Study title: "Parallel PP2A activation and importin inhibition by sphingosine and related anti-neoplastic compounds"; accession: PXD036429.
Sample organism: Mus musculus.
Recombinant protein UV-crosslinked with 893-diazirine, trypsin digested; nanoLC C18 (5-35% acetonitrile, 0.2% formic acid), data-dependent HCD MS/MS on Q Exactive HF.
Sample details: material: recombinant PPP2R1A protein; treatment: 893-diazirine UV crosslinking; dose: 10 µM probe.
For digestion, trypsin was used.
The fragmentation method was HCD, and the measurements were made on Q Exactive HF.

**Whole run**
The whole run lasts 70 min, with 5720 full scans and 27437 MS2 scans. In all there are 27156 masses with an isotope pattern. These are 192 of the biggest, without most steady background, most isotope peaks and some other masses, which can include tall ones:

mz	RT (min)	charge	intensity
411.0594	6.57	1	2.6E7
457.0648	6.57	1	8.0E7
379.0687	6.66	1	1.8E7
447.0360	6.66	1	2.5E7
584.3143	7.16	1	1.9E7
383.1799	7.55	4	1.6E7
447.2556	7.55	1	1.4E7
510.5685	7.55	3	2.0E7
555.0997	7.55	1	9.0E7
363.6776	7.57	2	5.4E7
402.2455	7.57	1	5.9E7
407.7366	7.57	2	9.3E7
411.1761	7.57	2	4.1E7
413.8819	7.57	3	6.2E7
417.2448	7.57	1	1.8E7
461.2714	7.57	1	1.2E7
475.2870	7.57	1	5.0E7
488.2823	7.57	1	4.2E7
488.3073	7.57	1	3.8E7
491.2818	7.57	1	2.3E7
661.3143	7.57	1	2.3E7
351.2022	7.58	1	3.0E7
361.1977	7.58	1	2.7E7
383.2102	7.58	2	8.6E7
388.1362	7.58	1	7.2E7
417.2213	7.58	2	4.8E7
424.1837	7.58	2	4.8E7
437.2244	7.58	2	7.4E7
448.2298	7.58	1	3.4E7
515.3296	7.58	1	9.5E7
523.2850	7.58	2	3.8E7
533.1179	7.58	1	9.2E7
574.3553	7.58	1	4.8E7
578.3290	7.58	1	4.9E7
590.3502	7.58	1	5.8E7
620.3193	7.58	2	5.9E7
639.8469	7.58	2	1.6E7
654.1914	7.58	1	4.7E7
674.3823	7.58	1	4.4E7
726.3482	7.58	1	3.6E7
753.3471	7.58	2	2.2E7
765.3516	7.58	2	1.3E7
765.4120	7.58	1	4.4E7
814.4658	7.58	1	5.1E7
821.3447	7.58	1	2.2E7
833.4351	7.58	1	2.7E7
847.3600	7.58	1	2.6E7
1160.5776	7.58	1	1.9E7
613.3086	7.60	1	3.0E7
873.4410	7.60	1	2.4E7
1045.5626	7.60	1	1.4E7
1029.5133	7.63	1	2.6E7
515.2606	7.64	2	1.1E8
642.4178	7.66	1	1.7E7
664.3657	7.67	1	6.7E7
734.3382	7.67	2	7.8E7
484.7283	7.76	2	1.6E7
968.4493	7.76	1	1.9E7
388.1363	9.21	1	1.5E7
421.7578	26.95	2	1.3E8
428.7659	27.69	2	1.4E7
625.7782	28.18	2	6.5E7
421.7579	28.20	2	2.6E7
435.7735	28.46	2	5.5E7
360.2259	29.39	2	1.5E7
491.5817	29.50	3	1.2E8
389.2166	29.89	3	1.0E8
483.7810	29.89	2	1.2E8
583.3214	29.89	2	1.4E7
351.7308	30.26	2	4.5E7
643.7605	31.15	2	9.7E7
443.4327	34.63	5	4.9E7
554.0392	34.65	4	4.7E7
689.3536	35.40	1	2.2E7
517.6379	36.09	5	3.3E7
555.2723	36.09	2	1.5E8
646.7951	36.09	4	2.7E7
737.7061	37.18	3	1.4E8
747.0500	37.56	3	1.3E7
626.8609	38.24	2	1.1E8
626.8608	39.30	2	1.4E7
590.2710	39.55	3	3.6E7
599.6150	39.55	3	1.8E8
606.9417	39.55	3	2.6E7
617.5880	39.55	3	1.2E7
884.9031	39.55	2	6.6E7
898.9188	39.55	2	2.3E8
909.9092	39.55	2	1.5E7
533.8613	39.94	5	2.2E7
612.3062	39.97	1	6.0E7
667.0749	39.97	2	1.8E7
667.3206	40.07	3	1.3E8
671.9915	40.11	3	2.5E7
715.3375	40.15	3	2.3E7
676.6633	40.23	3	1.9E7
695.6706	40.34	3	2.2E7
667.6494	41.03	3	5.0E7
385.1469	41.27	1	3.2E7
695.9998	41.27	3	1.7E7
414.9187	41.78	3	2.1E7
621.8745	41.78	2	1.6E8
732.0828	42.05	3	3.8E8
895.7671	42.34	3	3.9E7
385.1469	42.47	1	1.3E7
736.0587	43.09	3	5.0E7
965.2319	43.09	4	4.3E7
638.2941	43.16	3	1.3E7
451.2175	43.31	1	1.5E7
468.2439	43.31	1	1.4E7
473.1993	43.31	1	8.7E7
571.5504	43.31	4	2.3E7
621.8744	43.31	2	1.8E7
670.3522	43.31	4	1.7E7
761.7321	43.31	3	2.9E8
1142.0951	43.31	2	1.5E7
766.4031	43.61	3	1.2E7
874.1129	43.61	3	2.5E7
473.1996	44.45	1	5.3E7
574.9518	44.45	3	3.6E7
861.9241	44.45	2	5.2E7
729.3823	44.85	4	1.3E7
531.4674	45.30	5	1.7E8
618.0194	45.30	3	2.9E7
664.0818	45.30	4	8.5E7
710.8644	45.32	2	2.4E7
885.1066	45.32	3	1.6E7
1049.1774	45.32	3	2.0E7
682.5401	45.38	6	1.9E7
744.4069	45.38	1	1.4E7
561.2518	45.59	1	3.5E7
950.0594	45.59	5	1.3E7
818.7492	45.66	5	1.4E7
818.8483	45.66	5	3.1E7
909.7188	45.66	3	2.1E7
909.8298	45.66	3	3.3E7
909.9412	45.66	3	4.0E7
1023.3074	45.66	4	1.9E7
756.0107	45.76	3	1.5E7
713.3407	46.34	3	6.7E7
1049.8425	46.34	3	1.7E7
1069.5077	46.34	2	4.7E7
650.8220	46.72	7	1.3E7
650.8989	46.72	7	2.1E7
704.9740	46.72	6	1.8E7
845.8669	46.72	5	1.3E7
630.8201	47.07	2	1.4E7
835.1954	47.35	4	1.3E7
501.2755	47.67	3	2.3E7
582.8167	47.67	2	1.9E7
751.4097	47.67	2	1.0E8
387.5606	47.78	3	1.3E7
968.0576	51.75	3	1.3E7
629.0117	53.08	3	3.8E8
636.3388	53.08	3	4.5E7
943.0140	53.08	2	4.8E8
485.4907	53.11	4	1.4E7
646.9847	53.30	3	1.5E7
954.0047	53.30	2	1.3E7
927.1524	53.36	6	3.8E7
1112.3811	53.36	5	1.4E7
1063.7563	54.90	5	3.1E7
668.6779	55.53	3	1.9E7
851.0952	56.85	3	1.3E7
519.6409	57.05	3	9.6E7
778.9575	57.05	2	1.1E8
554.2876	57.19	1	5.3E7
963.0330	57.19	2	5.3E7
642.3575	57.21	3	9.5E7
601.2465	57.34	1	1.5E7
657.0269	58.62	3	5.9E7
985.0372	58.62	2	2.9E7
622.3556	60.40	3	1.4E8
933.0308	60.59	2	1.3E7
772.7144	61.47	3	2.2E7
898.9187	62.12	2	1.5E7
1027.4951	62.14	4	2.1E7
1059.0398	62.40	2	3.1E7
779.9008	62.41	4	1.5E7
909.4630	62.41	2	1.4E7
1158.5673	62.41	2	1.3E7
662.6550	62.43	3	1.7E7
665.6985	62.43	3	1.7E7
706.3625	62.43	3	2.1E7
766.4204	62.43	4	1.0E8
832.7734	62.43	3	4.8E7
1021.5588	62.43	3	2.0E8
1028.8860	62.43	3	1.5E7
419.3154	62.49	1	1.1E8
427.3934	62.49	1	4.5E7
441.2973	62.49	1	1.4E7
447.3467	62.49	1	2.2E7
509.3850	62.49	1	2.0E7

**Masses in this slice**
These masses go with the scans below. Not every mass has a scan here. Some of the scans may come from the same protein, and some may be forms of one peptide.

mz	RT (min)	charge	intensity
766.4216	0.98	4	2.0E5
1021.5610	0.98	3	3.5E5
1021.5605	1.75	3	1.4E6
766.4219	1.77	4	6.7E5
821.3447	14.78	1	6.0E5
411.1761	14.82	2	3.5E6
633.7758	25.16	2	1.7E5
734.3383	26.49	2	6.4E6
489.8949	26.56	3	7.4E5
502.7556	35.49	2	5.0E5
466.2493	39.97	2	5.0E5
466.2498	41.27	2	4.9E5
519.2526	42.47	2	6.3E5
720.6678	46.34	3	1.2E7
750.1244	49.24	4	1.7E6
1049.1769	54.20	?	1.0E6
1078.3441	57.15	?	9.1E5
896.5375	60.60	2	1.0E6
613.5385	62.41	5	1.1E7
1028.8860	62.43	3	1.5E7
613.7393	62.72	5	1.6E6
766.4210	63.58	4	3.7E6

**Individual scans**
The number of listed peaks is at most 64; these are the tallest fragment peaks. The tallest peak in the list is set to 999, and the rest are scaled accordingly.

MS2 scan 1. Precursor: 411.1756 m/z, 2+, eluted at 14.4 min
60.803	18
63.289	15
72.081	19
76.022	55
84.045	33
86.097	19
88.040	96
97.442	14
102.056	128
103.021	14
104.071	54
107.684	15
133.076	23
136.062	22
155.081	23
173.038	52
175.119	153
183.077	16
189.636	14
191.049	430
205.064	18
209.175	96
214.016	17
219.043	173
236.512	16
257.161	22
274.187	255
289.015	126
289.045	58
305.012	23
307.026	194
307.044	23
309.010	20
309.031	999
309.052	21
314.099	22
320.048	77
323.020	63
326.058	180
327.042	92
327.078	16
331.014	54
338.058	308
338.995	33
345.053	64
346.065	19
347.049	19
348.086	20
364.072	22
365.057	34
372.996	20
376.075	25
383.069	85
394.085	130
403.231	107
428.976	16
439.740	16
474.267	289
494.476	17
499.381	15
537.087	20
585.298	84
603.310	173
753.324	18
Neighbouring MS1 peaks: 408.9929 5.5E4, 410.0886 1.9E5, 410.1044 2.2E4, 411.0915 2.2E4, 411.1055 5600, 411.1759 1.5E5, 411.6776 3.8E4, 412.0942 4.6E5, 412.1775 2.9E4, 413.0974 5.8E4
Identified fragments:
mz,ion
175.12,y_1 +R
274.19,y_2 +V
403.23,y_3 +E
474.27,y_4 +A
603.31,y_5 +E
219.04,b_2 +DC
348.09,b_3 +E
257.16,y_2-NH3
585.30,y_5-H2O
88.04,a_1
191.05,a_2
72.08,immonium V
84.05,immonium E-H2O
102.06,immonium E
Sequences that fit:
* DCEAEVR, near certain
Protein: Serine/threonine-protein phosphatase 2A 65 kDa regulatory subunit A alpha isoform (Ppp2r1a, Q76MZ3) (or a close relative)

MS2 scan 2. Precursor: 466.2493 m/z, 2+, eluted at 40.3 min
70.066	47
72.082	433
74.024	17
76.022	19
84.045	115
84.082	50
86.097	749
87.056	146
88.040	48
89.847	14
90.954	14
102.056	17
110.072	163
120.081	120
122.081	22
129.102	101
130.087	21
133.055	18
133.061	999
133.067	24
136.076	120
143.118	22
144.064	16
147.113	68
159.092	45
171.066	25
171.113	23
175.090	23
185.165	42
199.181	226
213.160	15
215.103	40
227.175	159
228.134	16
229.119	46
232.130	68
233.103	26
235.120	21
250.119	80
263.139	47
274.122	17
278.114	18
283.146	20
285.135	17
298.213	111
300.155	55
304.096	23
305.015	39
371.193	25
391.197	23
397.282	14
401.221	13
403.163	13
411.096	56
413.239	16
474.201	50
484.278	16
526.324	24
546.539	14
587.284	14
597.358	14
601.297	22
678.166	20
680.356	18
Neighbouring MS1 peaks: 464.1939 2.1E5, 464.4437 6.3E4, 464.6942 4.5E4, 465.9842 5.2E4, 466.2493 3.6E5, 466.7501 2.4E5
Identified fragments:
mz,ion
133.06,y_1 +N
232.13,y_2 +V
227.18,b_2 +LL
298.21,b_3 +A
397.28,b_4 +V
526.32,b_5 +E
597.36,b_6 +A
215.10,y_2-NH3
199.18,a_2
143.12,int AV-CO
171.11,int AV
229.12,int VE
274.12,int ACV
300.16,int AVE
304.10,int EAC
371.19,int AVEA
403.16,int VEAC
413.24,int LAVE
72.08,immonium V
84.05,immonium E-H2O
86.10,immonium L/I
87.06,immonium N
102.06,immonium E
Sequences that fit:
* LLAVEACVN, near certain
Protein: Serine/threonine-protein phosphatase 2A 65 kDa regulatory subunit A alpha isoform (Ppp2r1a, Q76MZ3)

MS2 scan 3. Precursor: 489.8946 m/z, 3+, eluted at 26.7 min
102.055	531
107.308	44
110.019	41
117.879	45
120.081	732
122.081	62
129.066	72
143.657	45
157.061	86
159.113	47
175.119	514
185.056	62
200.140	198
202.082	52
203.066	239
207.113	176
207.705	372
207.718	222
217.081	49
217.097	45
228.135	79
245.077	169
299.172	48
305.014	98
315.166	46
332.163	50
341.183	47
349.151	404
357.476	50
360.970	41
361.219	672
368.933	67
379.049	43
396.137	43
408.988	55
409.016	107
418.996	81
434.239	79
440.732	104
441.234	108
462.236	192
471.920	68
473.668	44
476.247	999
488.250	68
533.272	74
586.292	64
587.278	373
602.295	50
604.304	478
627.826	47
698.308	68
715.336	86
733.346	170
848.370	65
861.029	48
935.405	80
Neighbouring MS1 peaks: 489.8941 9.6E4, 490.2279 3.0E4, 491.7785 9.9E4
Identified fragments:
mz,ion
175.12,y_1 +R
361.22,y_3 +SV
476.25,y_4 +D
604.30,y_5 +Q
733.35,y_6 +E
848.37,y_7 +D
935.41,y_8 +S
349.15,b_3 +FSN
462.24,b_4 +L
533.27,b_5 +A
586.29,y_5-H2O
587.28,y_5-NH3
715.34,y_6-H2O
217.10,b_2-H2O
602.30,b_6-H2O
207.11,a_2
434.24,a_4
185.06,int SD-H2O
200.14,int NL-CO
202.08,int SN
203.07,int SD
217.08,int DE-CO
228.14,int NL
245.08,int DE
299.17,int NLA
315.17,int SNL
102.06,immonium E
120.08,immonium F
Sequences that fit:
* FSNLASDEQDSVR, near certain
Protein: Serine/threonine-protein phosphatase 2A 65 kDa regulatory subunit A alpha isoform (Ppp2r1a, Q76MZ3)

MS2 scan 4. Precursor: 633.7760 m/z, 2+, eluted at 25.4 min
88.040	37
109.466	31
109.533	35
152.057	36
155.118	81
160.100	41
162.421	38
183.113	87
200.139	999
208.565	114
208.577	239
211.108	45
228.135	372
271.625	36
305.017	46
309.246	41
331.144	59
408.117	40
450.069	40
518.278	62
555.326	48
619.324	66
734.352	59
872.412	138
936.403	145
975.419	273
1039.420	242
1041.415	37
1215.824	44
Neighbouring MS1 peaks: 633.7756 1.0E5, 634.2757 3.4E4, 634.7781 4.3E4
Identified fragments:
mz,ion
518.28,y_4
619.32,y_5 +T
734.35,y_6 +D
936.40,y_8 +SD
1039.42,y_9 +C
228.14,b_2 +NL
331.14,b_3 +C
555.33,y_5-CH4SO
872.41,y_8-CH4SO
975.42,y_9-CH4SO
211.11,b_2-NH3
200.14,a_2
88.04,immonium D
Sequences that fit:
* NLCSDDTPM(ox)VR, near certain
Protein: Serine/threonine-protein phosphatase 2A 65 kDa regulatory subunit A alpha isoform (Ppp2r1a, Q76MZ3)

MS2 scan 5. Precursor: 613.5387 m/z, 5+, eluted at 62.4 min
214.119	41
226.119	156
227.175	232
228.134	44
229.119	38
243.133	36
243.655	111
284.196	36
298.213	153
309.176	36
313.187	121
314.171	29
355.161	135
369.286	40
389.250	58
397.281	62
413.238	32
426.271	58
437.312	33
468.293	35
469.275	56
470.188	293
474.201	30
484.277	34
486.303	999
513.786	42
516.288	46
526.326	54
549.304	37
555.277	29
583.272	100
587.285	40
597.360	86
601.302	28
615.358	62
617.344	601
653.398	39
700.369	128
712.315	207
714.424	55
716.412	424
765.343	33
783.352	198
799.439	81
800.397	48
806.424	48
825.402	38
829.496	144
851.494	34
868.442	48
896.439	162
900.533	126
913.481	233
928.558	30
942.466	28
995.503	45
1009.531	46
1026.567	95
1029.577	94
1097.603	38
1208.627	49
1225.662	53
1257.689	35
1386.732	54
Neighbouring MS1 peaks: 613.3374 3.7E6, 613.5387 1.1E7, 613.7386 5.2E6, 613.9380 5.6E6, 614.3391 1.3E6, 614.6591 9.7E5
Identified fragments:
mz,ion
389.25,y_3 +TLR
486.30,y_4 +P
243.66,y_4++
617.34,y_5 +M
309.18,y_5++
716.41,y_6 +V
829.50,y_7 +L
900.53,y_8 +A
1029.58,y_9 +E
1257.69,y_11 +DL
1386.73,y_12 +E
806.42,y_14++ +PQ
227.18,b_2 +LL
298.21,b_3 +A
397.28,b_4 +V
526.33,b_5 +E
597.36,b_6 +A
700.37,b_7 +C
799.44,b_8 +V
913.48,b_9 +N
1026.57,b_10 +I
1097.60,b_11 +A
1225.66,b_12 +Q
468.29,y_4-H2O
469.28,y_4-NH3
1009.53,b_10-NH3
1208.63,b_12-NH3
369.29,a_4
214.12,int VN
226.12,int PQ
228.13,int NI
229.12,int VE
243.13,int LE
284.20,int LAV
313.19,int IAQ
314.17,int LEA
355.16,int PQE
413.24,int LAVE
426.27,int IAQL
470.19,int PQED
583.27,int PQEDL
712.32,int PQEDLE
Sequences that fit:
* LLAVEACVNIAQLLPQEDLEALVMPTLR picked at isotope +1, near certain
Protein: Serine/threonine-protein phosphatase 2A 65 kDa regulatory subunit A alpha isoform (Ppp2r1a, Q76MZ3)

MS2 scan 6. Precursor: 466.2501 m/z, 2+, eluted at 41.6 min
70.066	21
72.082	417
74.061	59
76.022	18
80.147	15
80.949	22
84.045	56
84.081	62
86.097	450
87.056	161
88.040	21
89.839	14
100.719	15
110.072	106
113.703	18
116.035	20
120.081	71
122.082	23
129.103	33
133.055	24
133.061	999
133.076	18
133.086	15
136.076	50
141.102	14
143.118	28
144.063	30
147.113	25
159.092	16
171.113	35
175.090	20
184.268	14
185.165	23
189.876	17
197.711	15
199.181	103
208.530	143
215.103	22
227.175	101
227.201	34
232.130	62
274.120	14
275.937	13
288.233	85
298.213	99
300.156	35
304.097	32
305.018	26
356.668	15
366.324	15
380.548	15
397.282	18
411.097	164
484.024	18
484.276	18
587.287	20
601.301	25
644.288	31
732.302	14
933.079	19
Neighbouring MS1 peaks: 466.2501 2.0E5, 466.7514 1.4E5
Same precursor as scan 2. The peaks in common include scan 2's b_2, b_3, b_4, y_1 and y_2.
Identified fragments:
mz,ion
133.06,y_1 +N
232.13,y_2 +V
227.18,b_2 +LL
298.21,b_3 +A
397.28,b_4 +V
116.04,y_1-NH3
215.10,y_2-NH3
199.18,a_2
143.12,int AV-CO
171.11,int AV
274.12,int ACV
300.16,int AVE
304.10,int EAC
72.08,immonium V
84.05,immonium E-H2O
86.10,immonium L/I
87.06,immonium N
Sequences that fit:
* LLAVEACVN, very likely
Protein: Serine/threonine-protein phosphatase 2A 65 kDa regulatory subunit A alpha isoform (Ppp2r1a, Q76MZ3)

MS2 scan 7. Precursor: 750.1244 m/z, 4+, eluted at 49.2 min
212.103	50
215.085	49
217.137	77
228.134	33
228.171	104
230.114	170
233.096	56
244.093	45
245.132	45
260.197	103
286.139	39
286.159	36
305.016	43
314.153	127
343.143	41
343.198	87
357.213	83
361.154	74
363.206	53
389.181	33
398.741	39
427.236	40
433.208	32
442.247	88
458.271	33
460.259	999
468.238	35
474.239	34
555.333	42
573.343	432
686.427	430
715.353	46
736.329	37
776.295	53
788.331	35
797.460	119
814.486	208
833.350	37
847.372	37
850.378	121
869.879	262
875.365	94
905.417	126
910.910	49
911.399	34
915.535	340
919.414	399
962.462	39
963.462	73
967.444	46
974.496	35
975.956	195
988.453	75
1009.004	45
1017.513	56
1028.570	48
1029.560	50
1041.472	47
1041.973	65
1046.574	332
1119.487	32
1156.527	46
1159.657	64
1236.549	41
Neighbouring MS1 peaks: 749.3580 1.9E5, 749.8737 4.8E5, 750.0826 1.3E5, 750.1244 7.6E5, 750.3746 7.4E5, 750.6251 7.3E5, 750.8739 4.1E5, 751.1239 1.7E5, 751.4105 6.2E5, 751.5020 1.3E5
Identified fragments:
mz,ion
260.20,y_2 +IK
363.21,y_3 +C
460.26,y_4 +P
573.34,y_5 +L
686.43,y_6 +I
814.49,y_7 +Q
915.54,y_8 +T
458.27,y_8++
1046.57,y_9 +M
1159.66,y_10 +I
1017.51,y_18++
228.17,b_2 +VK
357.21,b_3 +E
736.33,b_6 +FCE
850.38,b_7 +N
963.46,b_8 +L
1236.55,b_11 +SAD
869.88,b_15++
919.41,b_16++ +V
975.96,b_17++ +I
1041.47,b_18++ +M
442.25,y_4-H2O
797.46,y_7-NH3
1028.57,y_9-H2O
1009.00,y_18-NH3++
833.35,b_7-NH3
967.44,b_17-NH3++
212.10,int TQ-H2O
215.09,int MT-H2O
217.14,int IM-CO
228.13,int NL
230.11,int TQ
233.10,int MT
244.09,int EN
245.13,int IM
314.15,int LPC
343.14,int MTQ-H2O
343.20,int TQI
361.15,int MTQ
427.24,int ILPC
474.24,int IMTQ
1041.97,b_18++ isotope
Sequences that fit:
* VKEFCENLSADCRENVIMTQILPCIK picked at isotope +1, near certain
Protein: Serine/threonine-protein phosphatase 2A 65 kDa regulatory subunit A alpha isoform (Ppp2r1a, Q76MZ3)

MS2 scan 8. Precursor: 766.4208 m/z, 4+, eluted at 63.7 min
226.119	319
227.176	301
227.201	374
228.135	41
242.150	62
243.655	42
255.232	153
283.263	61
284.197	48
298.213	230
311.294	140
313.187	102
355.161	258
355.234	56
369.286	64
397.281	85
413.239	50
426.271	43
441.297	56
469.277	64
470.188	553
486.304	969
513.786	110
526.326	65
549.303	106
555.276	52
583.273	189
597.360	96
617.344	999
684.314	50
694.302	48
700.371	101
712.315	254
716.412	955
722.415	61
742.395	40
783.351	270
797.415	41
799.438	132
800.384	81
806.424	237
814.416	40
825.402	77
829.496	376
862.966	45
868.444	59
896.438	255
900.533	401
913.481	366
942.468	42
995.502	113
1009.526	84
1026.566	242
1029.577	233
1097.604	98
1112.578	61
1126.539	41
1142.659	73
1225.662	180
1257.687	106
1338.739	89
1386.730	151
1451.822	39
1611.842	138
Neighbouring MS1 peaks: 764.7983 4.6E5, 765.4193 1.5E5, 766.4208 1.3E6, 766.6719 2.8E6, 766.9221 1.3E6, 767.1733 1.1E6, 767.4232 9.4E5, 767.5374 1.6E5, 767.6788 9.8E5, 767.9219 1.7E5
Compared with scan 6, this peptide measures about 2131.17 Da heavier. The peaks in common include that scan's b_2, b_3 and b_4.
Identified fragments:
mz,ion
486.30,y_4
243.66,y_4++
617.34,y_5 +M
716.41,y_6 +V
829.50,y_7 +L
900.53,y_8 +A
1029.58,y_9 +E
1142.66,y_10 +L
1257.69,y_11 +D
1386.73,y_12 +E
1611.84,y_14 +PQ
806.42,y_14++
862.97,y_15++ +L
227.18,b_2 +LL
298.21,b_3 +A
397.28,b_4 +V
526.33,b_5 +E
597.36,b_6 +A
700.37,b_7 +C
799.44,b_8 +V
913.48,b_9 +N
1026.57,b_10 +I
1097.60,b_11 +A
1225.66,b_12 +Q
1338.74,b_13 +L
1451.82,b_14 +L
469.28,y_4-NH3
797.42,y_14-H2O++
369.29,a_4
226.12,int PQ
228.14,int NI
242.15,int QL
284.20,int LAV
313.19,int IAQ
355.16,int PQE
355.23,int QLL
413.24,int LAVE
426.27,int IAQL
470.19,int PQED
583.27,int PQEDL
712.32,int PQEDLE
Sequences that fit:
* LLAVEACVNIAQLLPQEDLEALVMPTLR, near certain
Protein: Serine/threonine-protein phosphatase 2A 65 kDa regulatory subunit A alpha isoform (Ppp2r1a, Q76MZ3)

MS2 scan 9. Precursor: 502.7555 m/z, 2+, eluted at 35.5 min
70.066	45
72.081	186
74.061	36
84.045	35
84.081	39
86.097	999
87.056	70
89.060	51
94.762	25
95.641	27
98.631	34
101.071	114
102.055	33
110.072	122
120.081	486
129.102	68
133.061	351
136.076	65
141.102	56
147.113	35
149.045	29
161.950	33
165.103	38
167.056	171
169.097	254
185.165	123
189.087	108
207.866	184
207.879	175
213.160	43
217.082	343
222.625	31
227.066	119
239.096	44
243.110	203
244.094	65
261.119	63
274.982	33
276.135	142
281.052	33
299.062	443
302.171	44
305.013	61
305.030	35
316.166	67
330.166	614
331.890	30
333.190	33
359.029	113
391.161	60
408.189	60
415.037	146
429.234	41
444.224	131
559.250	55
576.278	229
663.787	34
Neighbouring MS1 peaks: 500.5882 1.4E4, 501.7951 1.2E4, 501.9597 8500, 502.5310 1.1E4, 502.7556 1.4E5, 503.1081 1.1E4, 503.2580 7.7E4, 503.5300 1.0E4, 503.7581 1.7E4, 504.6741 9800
Identified fragments:
mz,ion
133.06,y_1 +N
261.12,y_2 +Q
408.19,y_3 +F
576.28,y_5 +PA
217.08,b_2 +TD
330.17,b_3 +L
429.23,b_4 +V
243.11,y_2-H2O
244.09,y_2-NH3
391.16,y_3-NH3
559.25,y_5-NH3
74.06,a_1
189.09,a_2
302.17,a_3
141.10,int PA-CO
169.10,int PA
185.17,int LV-CO
213.16,int LV
276.14,int FQ
316.17,int PAF
444.22,int PAFQ
70.07,immonium P
72.08,immonium V
84.05,immonium Q-NH3
86.10,immonium L/I
87.06,immonium N
101.07,immonium Q
120.08,immonium F
Sequences that fit:
* TDLVPAFQN, near certain
Protein: Serine/threonine-protein phosphatase 2A 65 kDa regulatory subunit A alpha isoform (Ppp2r1a, Q76MZ3)

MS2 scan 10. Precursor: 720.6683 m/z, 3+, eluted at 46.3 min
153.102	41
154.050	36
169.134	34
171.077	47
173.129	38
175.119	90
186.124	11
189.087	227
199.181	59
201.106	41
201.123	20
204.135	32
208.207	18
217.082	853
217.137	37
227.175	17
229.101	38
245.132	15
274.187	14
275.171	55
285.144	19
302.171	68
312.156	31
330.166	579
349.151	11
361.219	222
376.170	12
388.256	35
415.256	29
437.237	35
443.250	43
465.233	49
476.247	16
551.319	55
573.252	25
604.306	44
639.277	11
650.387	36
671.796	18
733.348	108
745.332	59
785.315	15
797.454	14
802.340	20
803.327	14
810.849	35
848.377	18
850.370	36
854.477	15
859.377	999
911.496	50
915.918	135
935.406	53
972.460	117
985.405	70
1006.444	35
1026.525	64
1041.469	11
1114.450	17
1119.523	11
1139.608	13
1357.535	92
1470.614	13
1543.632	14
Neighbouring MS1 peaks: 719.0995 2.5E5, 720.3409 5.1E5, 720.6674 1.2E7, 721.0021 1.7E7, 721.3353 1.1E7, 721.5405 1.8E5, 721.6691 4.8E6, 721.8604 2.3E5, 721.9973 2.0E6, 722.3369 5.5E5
Identified fragments: none
Sequences that fit: unidentified

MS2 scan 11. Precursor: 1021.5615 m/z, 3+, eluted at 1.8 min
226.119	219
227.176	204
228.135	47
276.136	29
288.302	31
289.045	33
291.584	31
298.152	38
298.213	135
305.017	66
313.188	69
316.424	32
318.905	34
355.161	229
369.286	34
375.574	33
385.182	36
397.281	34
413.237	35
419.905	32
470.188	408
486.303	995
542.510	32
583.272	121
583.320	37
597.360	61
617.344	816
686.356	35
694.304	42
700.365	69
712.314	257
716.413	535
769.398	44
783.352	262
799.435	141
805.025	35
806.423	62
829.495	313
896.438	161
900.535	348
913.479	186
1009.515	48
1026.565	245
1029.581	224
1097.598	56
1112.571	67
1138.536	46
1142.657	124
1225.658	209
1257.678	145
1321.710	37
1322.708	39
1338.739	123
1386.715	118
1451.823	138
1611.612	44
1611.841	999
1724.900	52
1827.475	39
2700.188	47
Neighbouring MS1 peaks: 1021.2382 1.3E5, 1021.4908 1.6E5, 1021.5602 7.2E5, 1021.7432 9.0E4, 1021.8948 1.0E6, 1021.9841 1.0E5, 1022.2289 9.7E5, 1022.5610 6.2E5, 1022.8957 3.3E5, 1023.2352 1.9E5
Same neutral mass as scan 8, in a different charge state, but 62 min earlier. Recurring here: scan 8's y_7, y_8, y_9, y_10, y_11, y_12, y_14 and y_14++.
Identified fragments:
mz,ion
486.30,y_4
617.34,y_5 +M
716.41,y_6 +V
829.50,y_7 +L
900.54,y_8 +A
1029.58,y_9 +E
1142.66,y_10 +L
1257.68,y_11 +D
1386.72,y_12 +E
1611.84,y_14 +PQ
806.42,y_14++
1724.90,y_15 +L
227.18,b_2 +LL
298.21,b_3 +A
397.28,b_4 +V
597.36,b_6 +EA
700.37,b_7 +C
799.44,b_8 +V
913.48,b_9 +N
1026.57,b_10 +I
1097.60,b_11 +A
1225.66,b_12 +Q
1338.74,b_13 +L
1451.82,b_14 +L
1321.71,b_13-NH3
369.29,a_4
226.12,int PQ
228.14,int NI
313.19,int IAQ
355.16,int PQE
413.24,int LAVE
470.19,int PQED
583.27,int PQEDL
712.31,int PQEDLE
1322.71,b_13-NH3 isotope
Sequences that fit:
* LLAVEACVNIAQLLPQEDLEALVMPTLR, near certain
Protein: Serine/threonine-protein phosphatase 2A 65 kDa regulatory subunit A alpha isoform (Ppp2r1a, Q76MZ3)

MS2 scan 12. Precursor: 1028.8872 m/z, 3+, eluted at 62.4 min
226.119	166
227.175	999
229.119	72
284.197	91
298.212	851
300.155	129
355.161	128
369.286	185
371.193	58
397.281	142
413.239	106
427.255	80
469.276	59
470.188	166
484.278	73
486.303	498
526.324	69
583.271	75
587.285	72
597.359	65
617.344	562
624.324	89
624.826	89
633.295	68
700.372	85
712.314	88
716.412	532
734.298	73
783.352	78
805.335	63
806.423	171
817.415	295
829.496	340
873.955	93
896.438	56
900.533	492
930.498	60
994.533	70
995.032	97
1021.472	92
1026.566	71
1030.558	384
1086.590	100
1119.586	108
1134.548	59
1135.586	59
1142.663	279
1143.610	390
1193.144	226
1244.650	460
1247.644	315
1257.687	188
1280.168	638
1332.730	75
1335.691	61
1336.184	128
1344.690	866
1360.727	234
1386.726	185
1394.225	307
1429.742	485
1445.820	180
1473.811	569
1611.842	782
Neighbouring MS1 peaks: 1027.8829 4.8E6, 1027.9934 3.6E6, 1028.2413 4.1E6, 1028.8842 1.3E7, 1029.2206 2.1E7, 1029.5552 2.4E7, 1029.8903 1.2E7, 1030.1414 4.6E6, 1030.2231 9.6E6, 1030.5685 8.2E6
Identified fragments: none
Sequences that fit: no peptide assigned

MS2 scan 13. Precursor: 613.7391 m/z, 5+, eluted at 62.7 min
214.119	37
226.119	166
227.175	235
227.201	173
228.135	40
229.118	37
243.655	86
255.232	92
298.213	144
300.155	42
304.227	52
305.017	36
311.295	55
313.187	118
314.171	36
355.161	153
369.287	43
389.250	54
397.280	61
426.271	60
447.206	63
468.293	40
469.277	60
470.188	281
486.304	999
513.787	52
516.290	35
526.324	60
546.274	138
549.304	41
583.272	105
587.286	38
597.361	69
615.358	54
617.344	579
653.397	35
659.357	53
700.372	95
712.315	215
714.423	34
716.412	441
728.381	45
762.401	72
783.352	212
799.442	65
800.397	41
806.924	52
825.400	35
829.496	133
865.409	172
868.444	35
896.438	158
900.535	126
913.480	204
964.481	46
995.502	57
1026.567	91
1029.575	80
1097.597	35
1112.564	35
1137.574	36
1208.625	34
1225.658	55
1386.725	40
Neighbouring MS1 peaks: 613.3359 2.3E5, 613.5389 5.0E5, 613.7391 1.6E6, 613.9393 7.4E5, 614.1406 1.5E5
Identified fragments:
mz,ion
389.25,y_3 +TLR
486.30,y_4 +P
243.66,y_4++
617.34,y_5 +M
716.41,y_6 +V
829.50,y_7 +L
900.54,y_8 +A
1029.58,y_9 +E
1386.73,y_12 +EDL
227.18,b_2 +LL
298.21,b_3 +A
397.28,b_4 +V
526.32,b_5 +E
597.36,b_6 +A
700.37,b_7 +C
799.44,b_8 +V
913.48,b_9 +N
1026.57,b_10 +I
1097.60,b_11 +A
1225.66,b_12 +Q
468.29,y_4-H2O
469.28,y_4-NH3
1208.63,b_12-NH3
369.29,a_4
214.12,int VN
226.12,int PQ
228.14,int NI
229.12,int VE
300.16,int AVE
313.19,int IAQ
314.17,int LEA
355.16,int PQE
426.27,int IAQL
470.19,int PQED
583.27,int PQEDL
712.32,int PQEDLE
Sequences that fit:
* LLAVEACVNIAQLLPQEDLEALVMPTLR picked at isotope +2, near certain
Protein: Serine/threonine-protein phosphatase 2A 65 kDa regulatory subunit A alpha isoform (Ppp2r1a, Q76MZ3)

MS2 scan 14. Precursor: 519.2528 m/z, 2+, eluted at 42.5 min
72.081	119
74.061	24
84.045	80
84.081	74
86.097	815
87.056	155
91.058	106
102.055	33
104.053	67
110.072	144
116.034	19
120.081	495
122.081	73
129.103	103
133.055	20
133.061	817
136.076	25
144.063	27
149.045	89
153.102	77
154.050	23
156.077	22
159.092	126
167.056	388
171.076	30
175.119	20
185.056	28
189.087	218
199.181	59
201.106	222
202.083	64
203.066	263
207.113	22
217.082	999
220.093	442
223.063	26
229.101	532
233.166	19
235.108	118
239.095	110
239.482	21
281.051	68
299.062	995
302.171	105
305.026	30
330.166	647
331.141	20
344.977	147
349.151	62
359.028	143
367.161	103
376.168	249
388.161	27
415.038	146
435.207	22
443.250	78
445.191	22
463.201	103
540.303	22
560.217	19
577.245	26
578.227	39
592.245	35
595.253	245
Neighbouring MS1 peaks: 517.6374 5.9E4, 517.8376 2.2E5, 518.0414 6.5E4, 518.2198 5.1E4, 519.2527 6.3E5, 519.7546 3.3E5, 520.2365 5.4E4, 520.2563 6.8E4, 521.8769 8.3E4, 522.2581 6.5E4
Identified fragments:
mz,ion
133.06,y_1 +N
220.09,y_2 +S
367.16,y_3 +F
595.25,y_5 +PM
217.08,b_2 +SE
330.17,b_3 +I
443.25,b_4 +I
540.30,b_5 +P
116.03,y_1-NH3
202.08,y_2-H2O
203.07,y_2-NH3
349.15,y_3-H2O
577.25,y_5-H2O
578.23,y_5-NH3
189.09,a_2
302.17,a_3
201.11,int PM-CO
207.11,int FS-CO
229.10,int PM
235.11,int FS
376.17,int PMF
463.20,int PMFS
84.05,immonium E-H2O
86.10,immonium L/I
87.06,immonium N
102.06,immonium E
104.05,immonium M
120.08,immonium F
Sequences that fit:
* SEIIPMFSN, near certain
Protein: Serine/threonine-protein phosphatase 2A 65 kDa regulatory subunit A alpha isoform (Ppp2r1a, Q76MZ3)

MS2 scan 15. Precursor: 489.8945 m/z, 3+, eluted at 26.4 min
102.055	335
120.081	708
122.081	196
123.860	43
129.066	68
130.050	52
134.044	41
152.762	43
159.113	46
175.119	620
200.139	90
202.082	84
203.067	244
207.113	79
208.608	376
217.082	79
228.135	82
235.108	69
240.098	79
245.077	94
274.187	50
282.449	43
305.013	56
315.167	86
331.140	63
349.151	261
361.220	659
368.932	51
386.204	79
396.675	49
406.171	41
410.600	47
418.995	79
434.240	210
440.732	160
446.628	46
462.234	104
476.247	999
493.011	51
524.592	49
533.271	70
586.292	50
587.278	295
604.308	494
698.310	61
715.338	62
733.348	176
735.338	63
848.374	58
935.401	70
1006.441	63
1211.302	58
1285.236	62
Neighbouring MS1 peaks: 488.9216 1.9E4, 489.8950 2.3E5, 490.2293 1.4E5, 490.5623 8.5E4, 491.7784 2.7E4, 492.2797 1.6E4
The same precursor as scan 3 and at about the same time. Shared peaks include scan 3's b_5, y_1, y_3, y_4, y_5, y_6, y_7 and y_8.
Identified fragments:
mz,ion
175.12,y_1 +R
274.19,y_2 +V
361.22,y_3 +S
476.25,y_4 +D
604.31,y_5 +Q
733.35,y_6 +E
848.37,y_7 +D
935.40,y_8 +S
1006.44,y_9 +A
235.11,b_2 +FS
349.15,b_3 +N
462.23,b_4 +L
533.27,b_5 +A
735.34,b_7 +SD
586.29,y_5-H2O
587.28,y_5-NH3
715.34,y_6-H2O
331.14,b_3-H2O
207.11,a_2
434.24,a_4
200.14,int NL-CO
202.08,int SN
203.07,int SD
217.08,int DE-CO
228.14,int NL
245.08,int DE
315.17,int SNL
386.20,int SNLA
102.06,immonium E
120.08,immonium F
Sequences that fit:
* FSNLASDEQDSVR, near certain
Protein: Serine/threonine-protein phosphatase 2A 65 kDa regulatory subunit A alpha isoform (Ppp2r1a, Q76MZ3)

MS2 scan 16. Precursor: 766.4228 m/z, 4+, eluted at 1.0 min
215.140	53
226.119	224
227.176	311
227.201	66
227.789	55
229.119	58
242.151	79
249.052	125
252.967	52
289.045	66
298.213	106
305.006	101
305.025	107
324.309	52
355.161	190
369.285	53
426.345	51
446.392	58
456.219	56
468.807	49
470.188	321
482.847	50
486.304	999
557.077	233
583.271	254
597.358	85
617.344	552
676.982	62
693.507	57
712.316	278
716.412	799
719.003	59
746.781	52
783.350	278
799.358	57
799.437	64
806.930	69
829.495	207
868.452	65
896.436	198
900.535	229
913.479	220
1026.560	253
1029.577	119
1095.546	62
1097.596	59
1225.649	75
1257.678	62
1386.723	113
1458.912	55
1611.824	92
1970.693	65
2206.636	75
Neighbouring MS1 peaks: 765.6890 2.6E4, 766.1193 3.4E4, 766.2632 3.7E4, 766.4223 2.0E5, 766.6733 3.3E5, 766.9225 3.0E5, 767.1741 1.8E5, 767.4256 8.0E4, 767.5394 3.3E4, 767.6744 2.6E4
The same neutral mass as scan 11, at another charge. Shared peaks include scan 11's y_5, y_6, y_7, y_8, y_9, y_11, y_12 and y_14.
Identified fragments:
mz,ion
486.30,y_4
617.34,y_5 +M
716.41,y_6 +V
829.50,y_7 +L
900.54,y_8 +A
1029.58,y_9 +E
1257.68,y_11 +DL
1386.72,y_12 +E
1611.82,y_14 +PQ
227.18,b_2 +LL
298.21,b_3 +A
597.36,b_6 +VEA
799.44,b_8 +CV
913.48,b_9 +N
1026.56,b_10 +I
1097.60,b_11 +A
1225.65,b_12 +Q
215.14,int TL
226.12,int PQ
229.12,int VE
242.15,int QL
355.16,int PQE
470.19,int PQED
583.27,int PQEDL
712.32,int PQEDLE
Sequences that fit:
* LLAVEACVNIAQLLPQEDLEALVMPTLR, near certain
Protein: Serine/threonine-protein phosphatase 2A 65 kDa regulatory subunit A alpha isoform (Ppp2r1a, Q76MZ3)

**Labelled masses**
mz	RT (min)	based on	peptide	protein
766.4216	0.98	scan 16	LLAVEACVNIAQLLPQEDLEALVMPTLR	Ppp2r1a
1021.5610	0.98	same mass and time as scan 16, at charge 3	LLAVEACVNIAQLLPQEDLEALVMPTLR	Ppp2r1a
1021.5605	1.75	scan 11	LLAVEACVNIAQLLPQEDLEALVMPTLR	Ppp2r1a
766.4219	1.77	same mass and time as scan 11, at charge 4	LLAVEACVNIAQLLPQEDLEALVMPTLR	Ppp2r1a
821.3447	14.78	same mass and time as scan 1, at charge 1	DCEAEVR	Ppp2r1a (or a close relative)
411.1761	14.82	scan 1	DCEAEVR	Ppp2r1a (or a close relative)
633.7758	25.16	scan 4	NLCSDDTPM(ox)VR	Ppp2r1a
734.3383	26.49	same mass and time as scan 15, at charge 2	FSNLASDEQDSVR	Ppp2r1a
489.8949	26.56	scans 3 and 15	FSNLASDEQDSVR	Ppp2r1a
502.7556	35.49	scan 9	TDLVPAFQN	Ppp2r1a
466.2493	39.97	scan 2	LLAVEACVN	Ppp2r1a
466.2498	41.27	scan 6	LLAVEACVN	Ppp2r1a
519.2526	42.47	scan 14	SEIIPMFSN	Ppp2r1a
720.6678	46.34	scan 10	unknown	-
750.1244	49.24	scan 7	VKEFCENLSADCRENVIMTQILPCIK picked at isotope +1	Ppp2r1a
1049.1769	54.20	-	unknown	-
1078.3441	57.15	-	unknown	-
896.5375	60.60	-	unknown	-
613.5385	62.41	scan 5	LLAVEACVNIAQLLPQEDLEALVMPTLR picked at isotope +1	Ppp2r1a
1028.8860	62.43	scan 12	unknown	-
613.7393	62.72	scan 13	LLAVEACVNIAQLLPQEDLEALVMPTLR picked at isotope +2	Ppp2r1a
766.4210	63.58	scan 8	LLAVEACVNIAQLLPQEDLEALVMPTLR	Ppp2r1a

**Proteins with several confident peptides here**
- Scans 1, 2, 3, 4, 5, 6, 7, 8, 9, 11, 13, 14, 15 and 16: 8 peptides of Serine/threonine-protein phosphatase 2A 65 kDa regulatory subunit A alpha isoform (Ppp2r1a, Q76MZ3). These scans cover residues 172-182, 203-249, 281-289, 293-299 and 306-331 of its 589 residues. 1 of the peptides could also come from a close relative.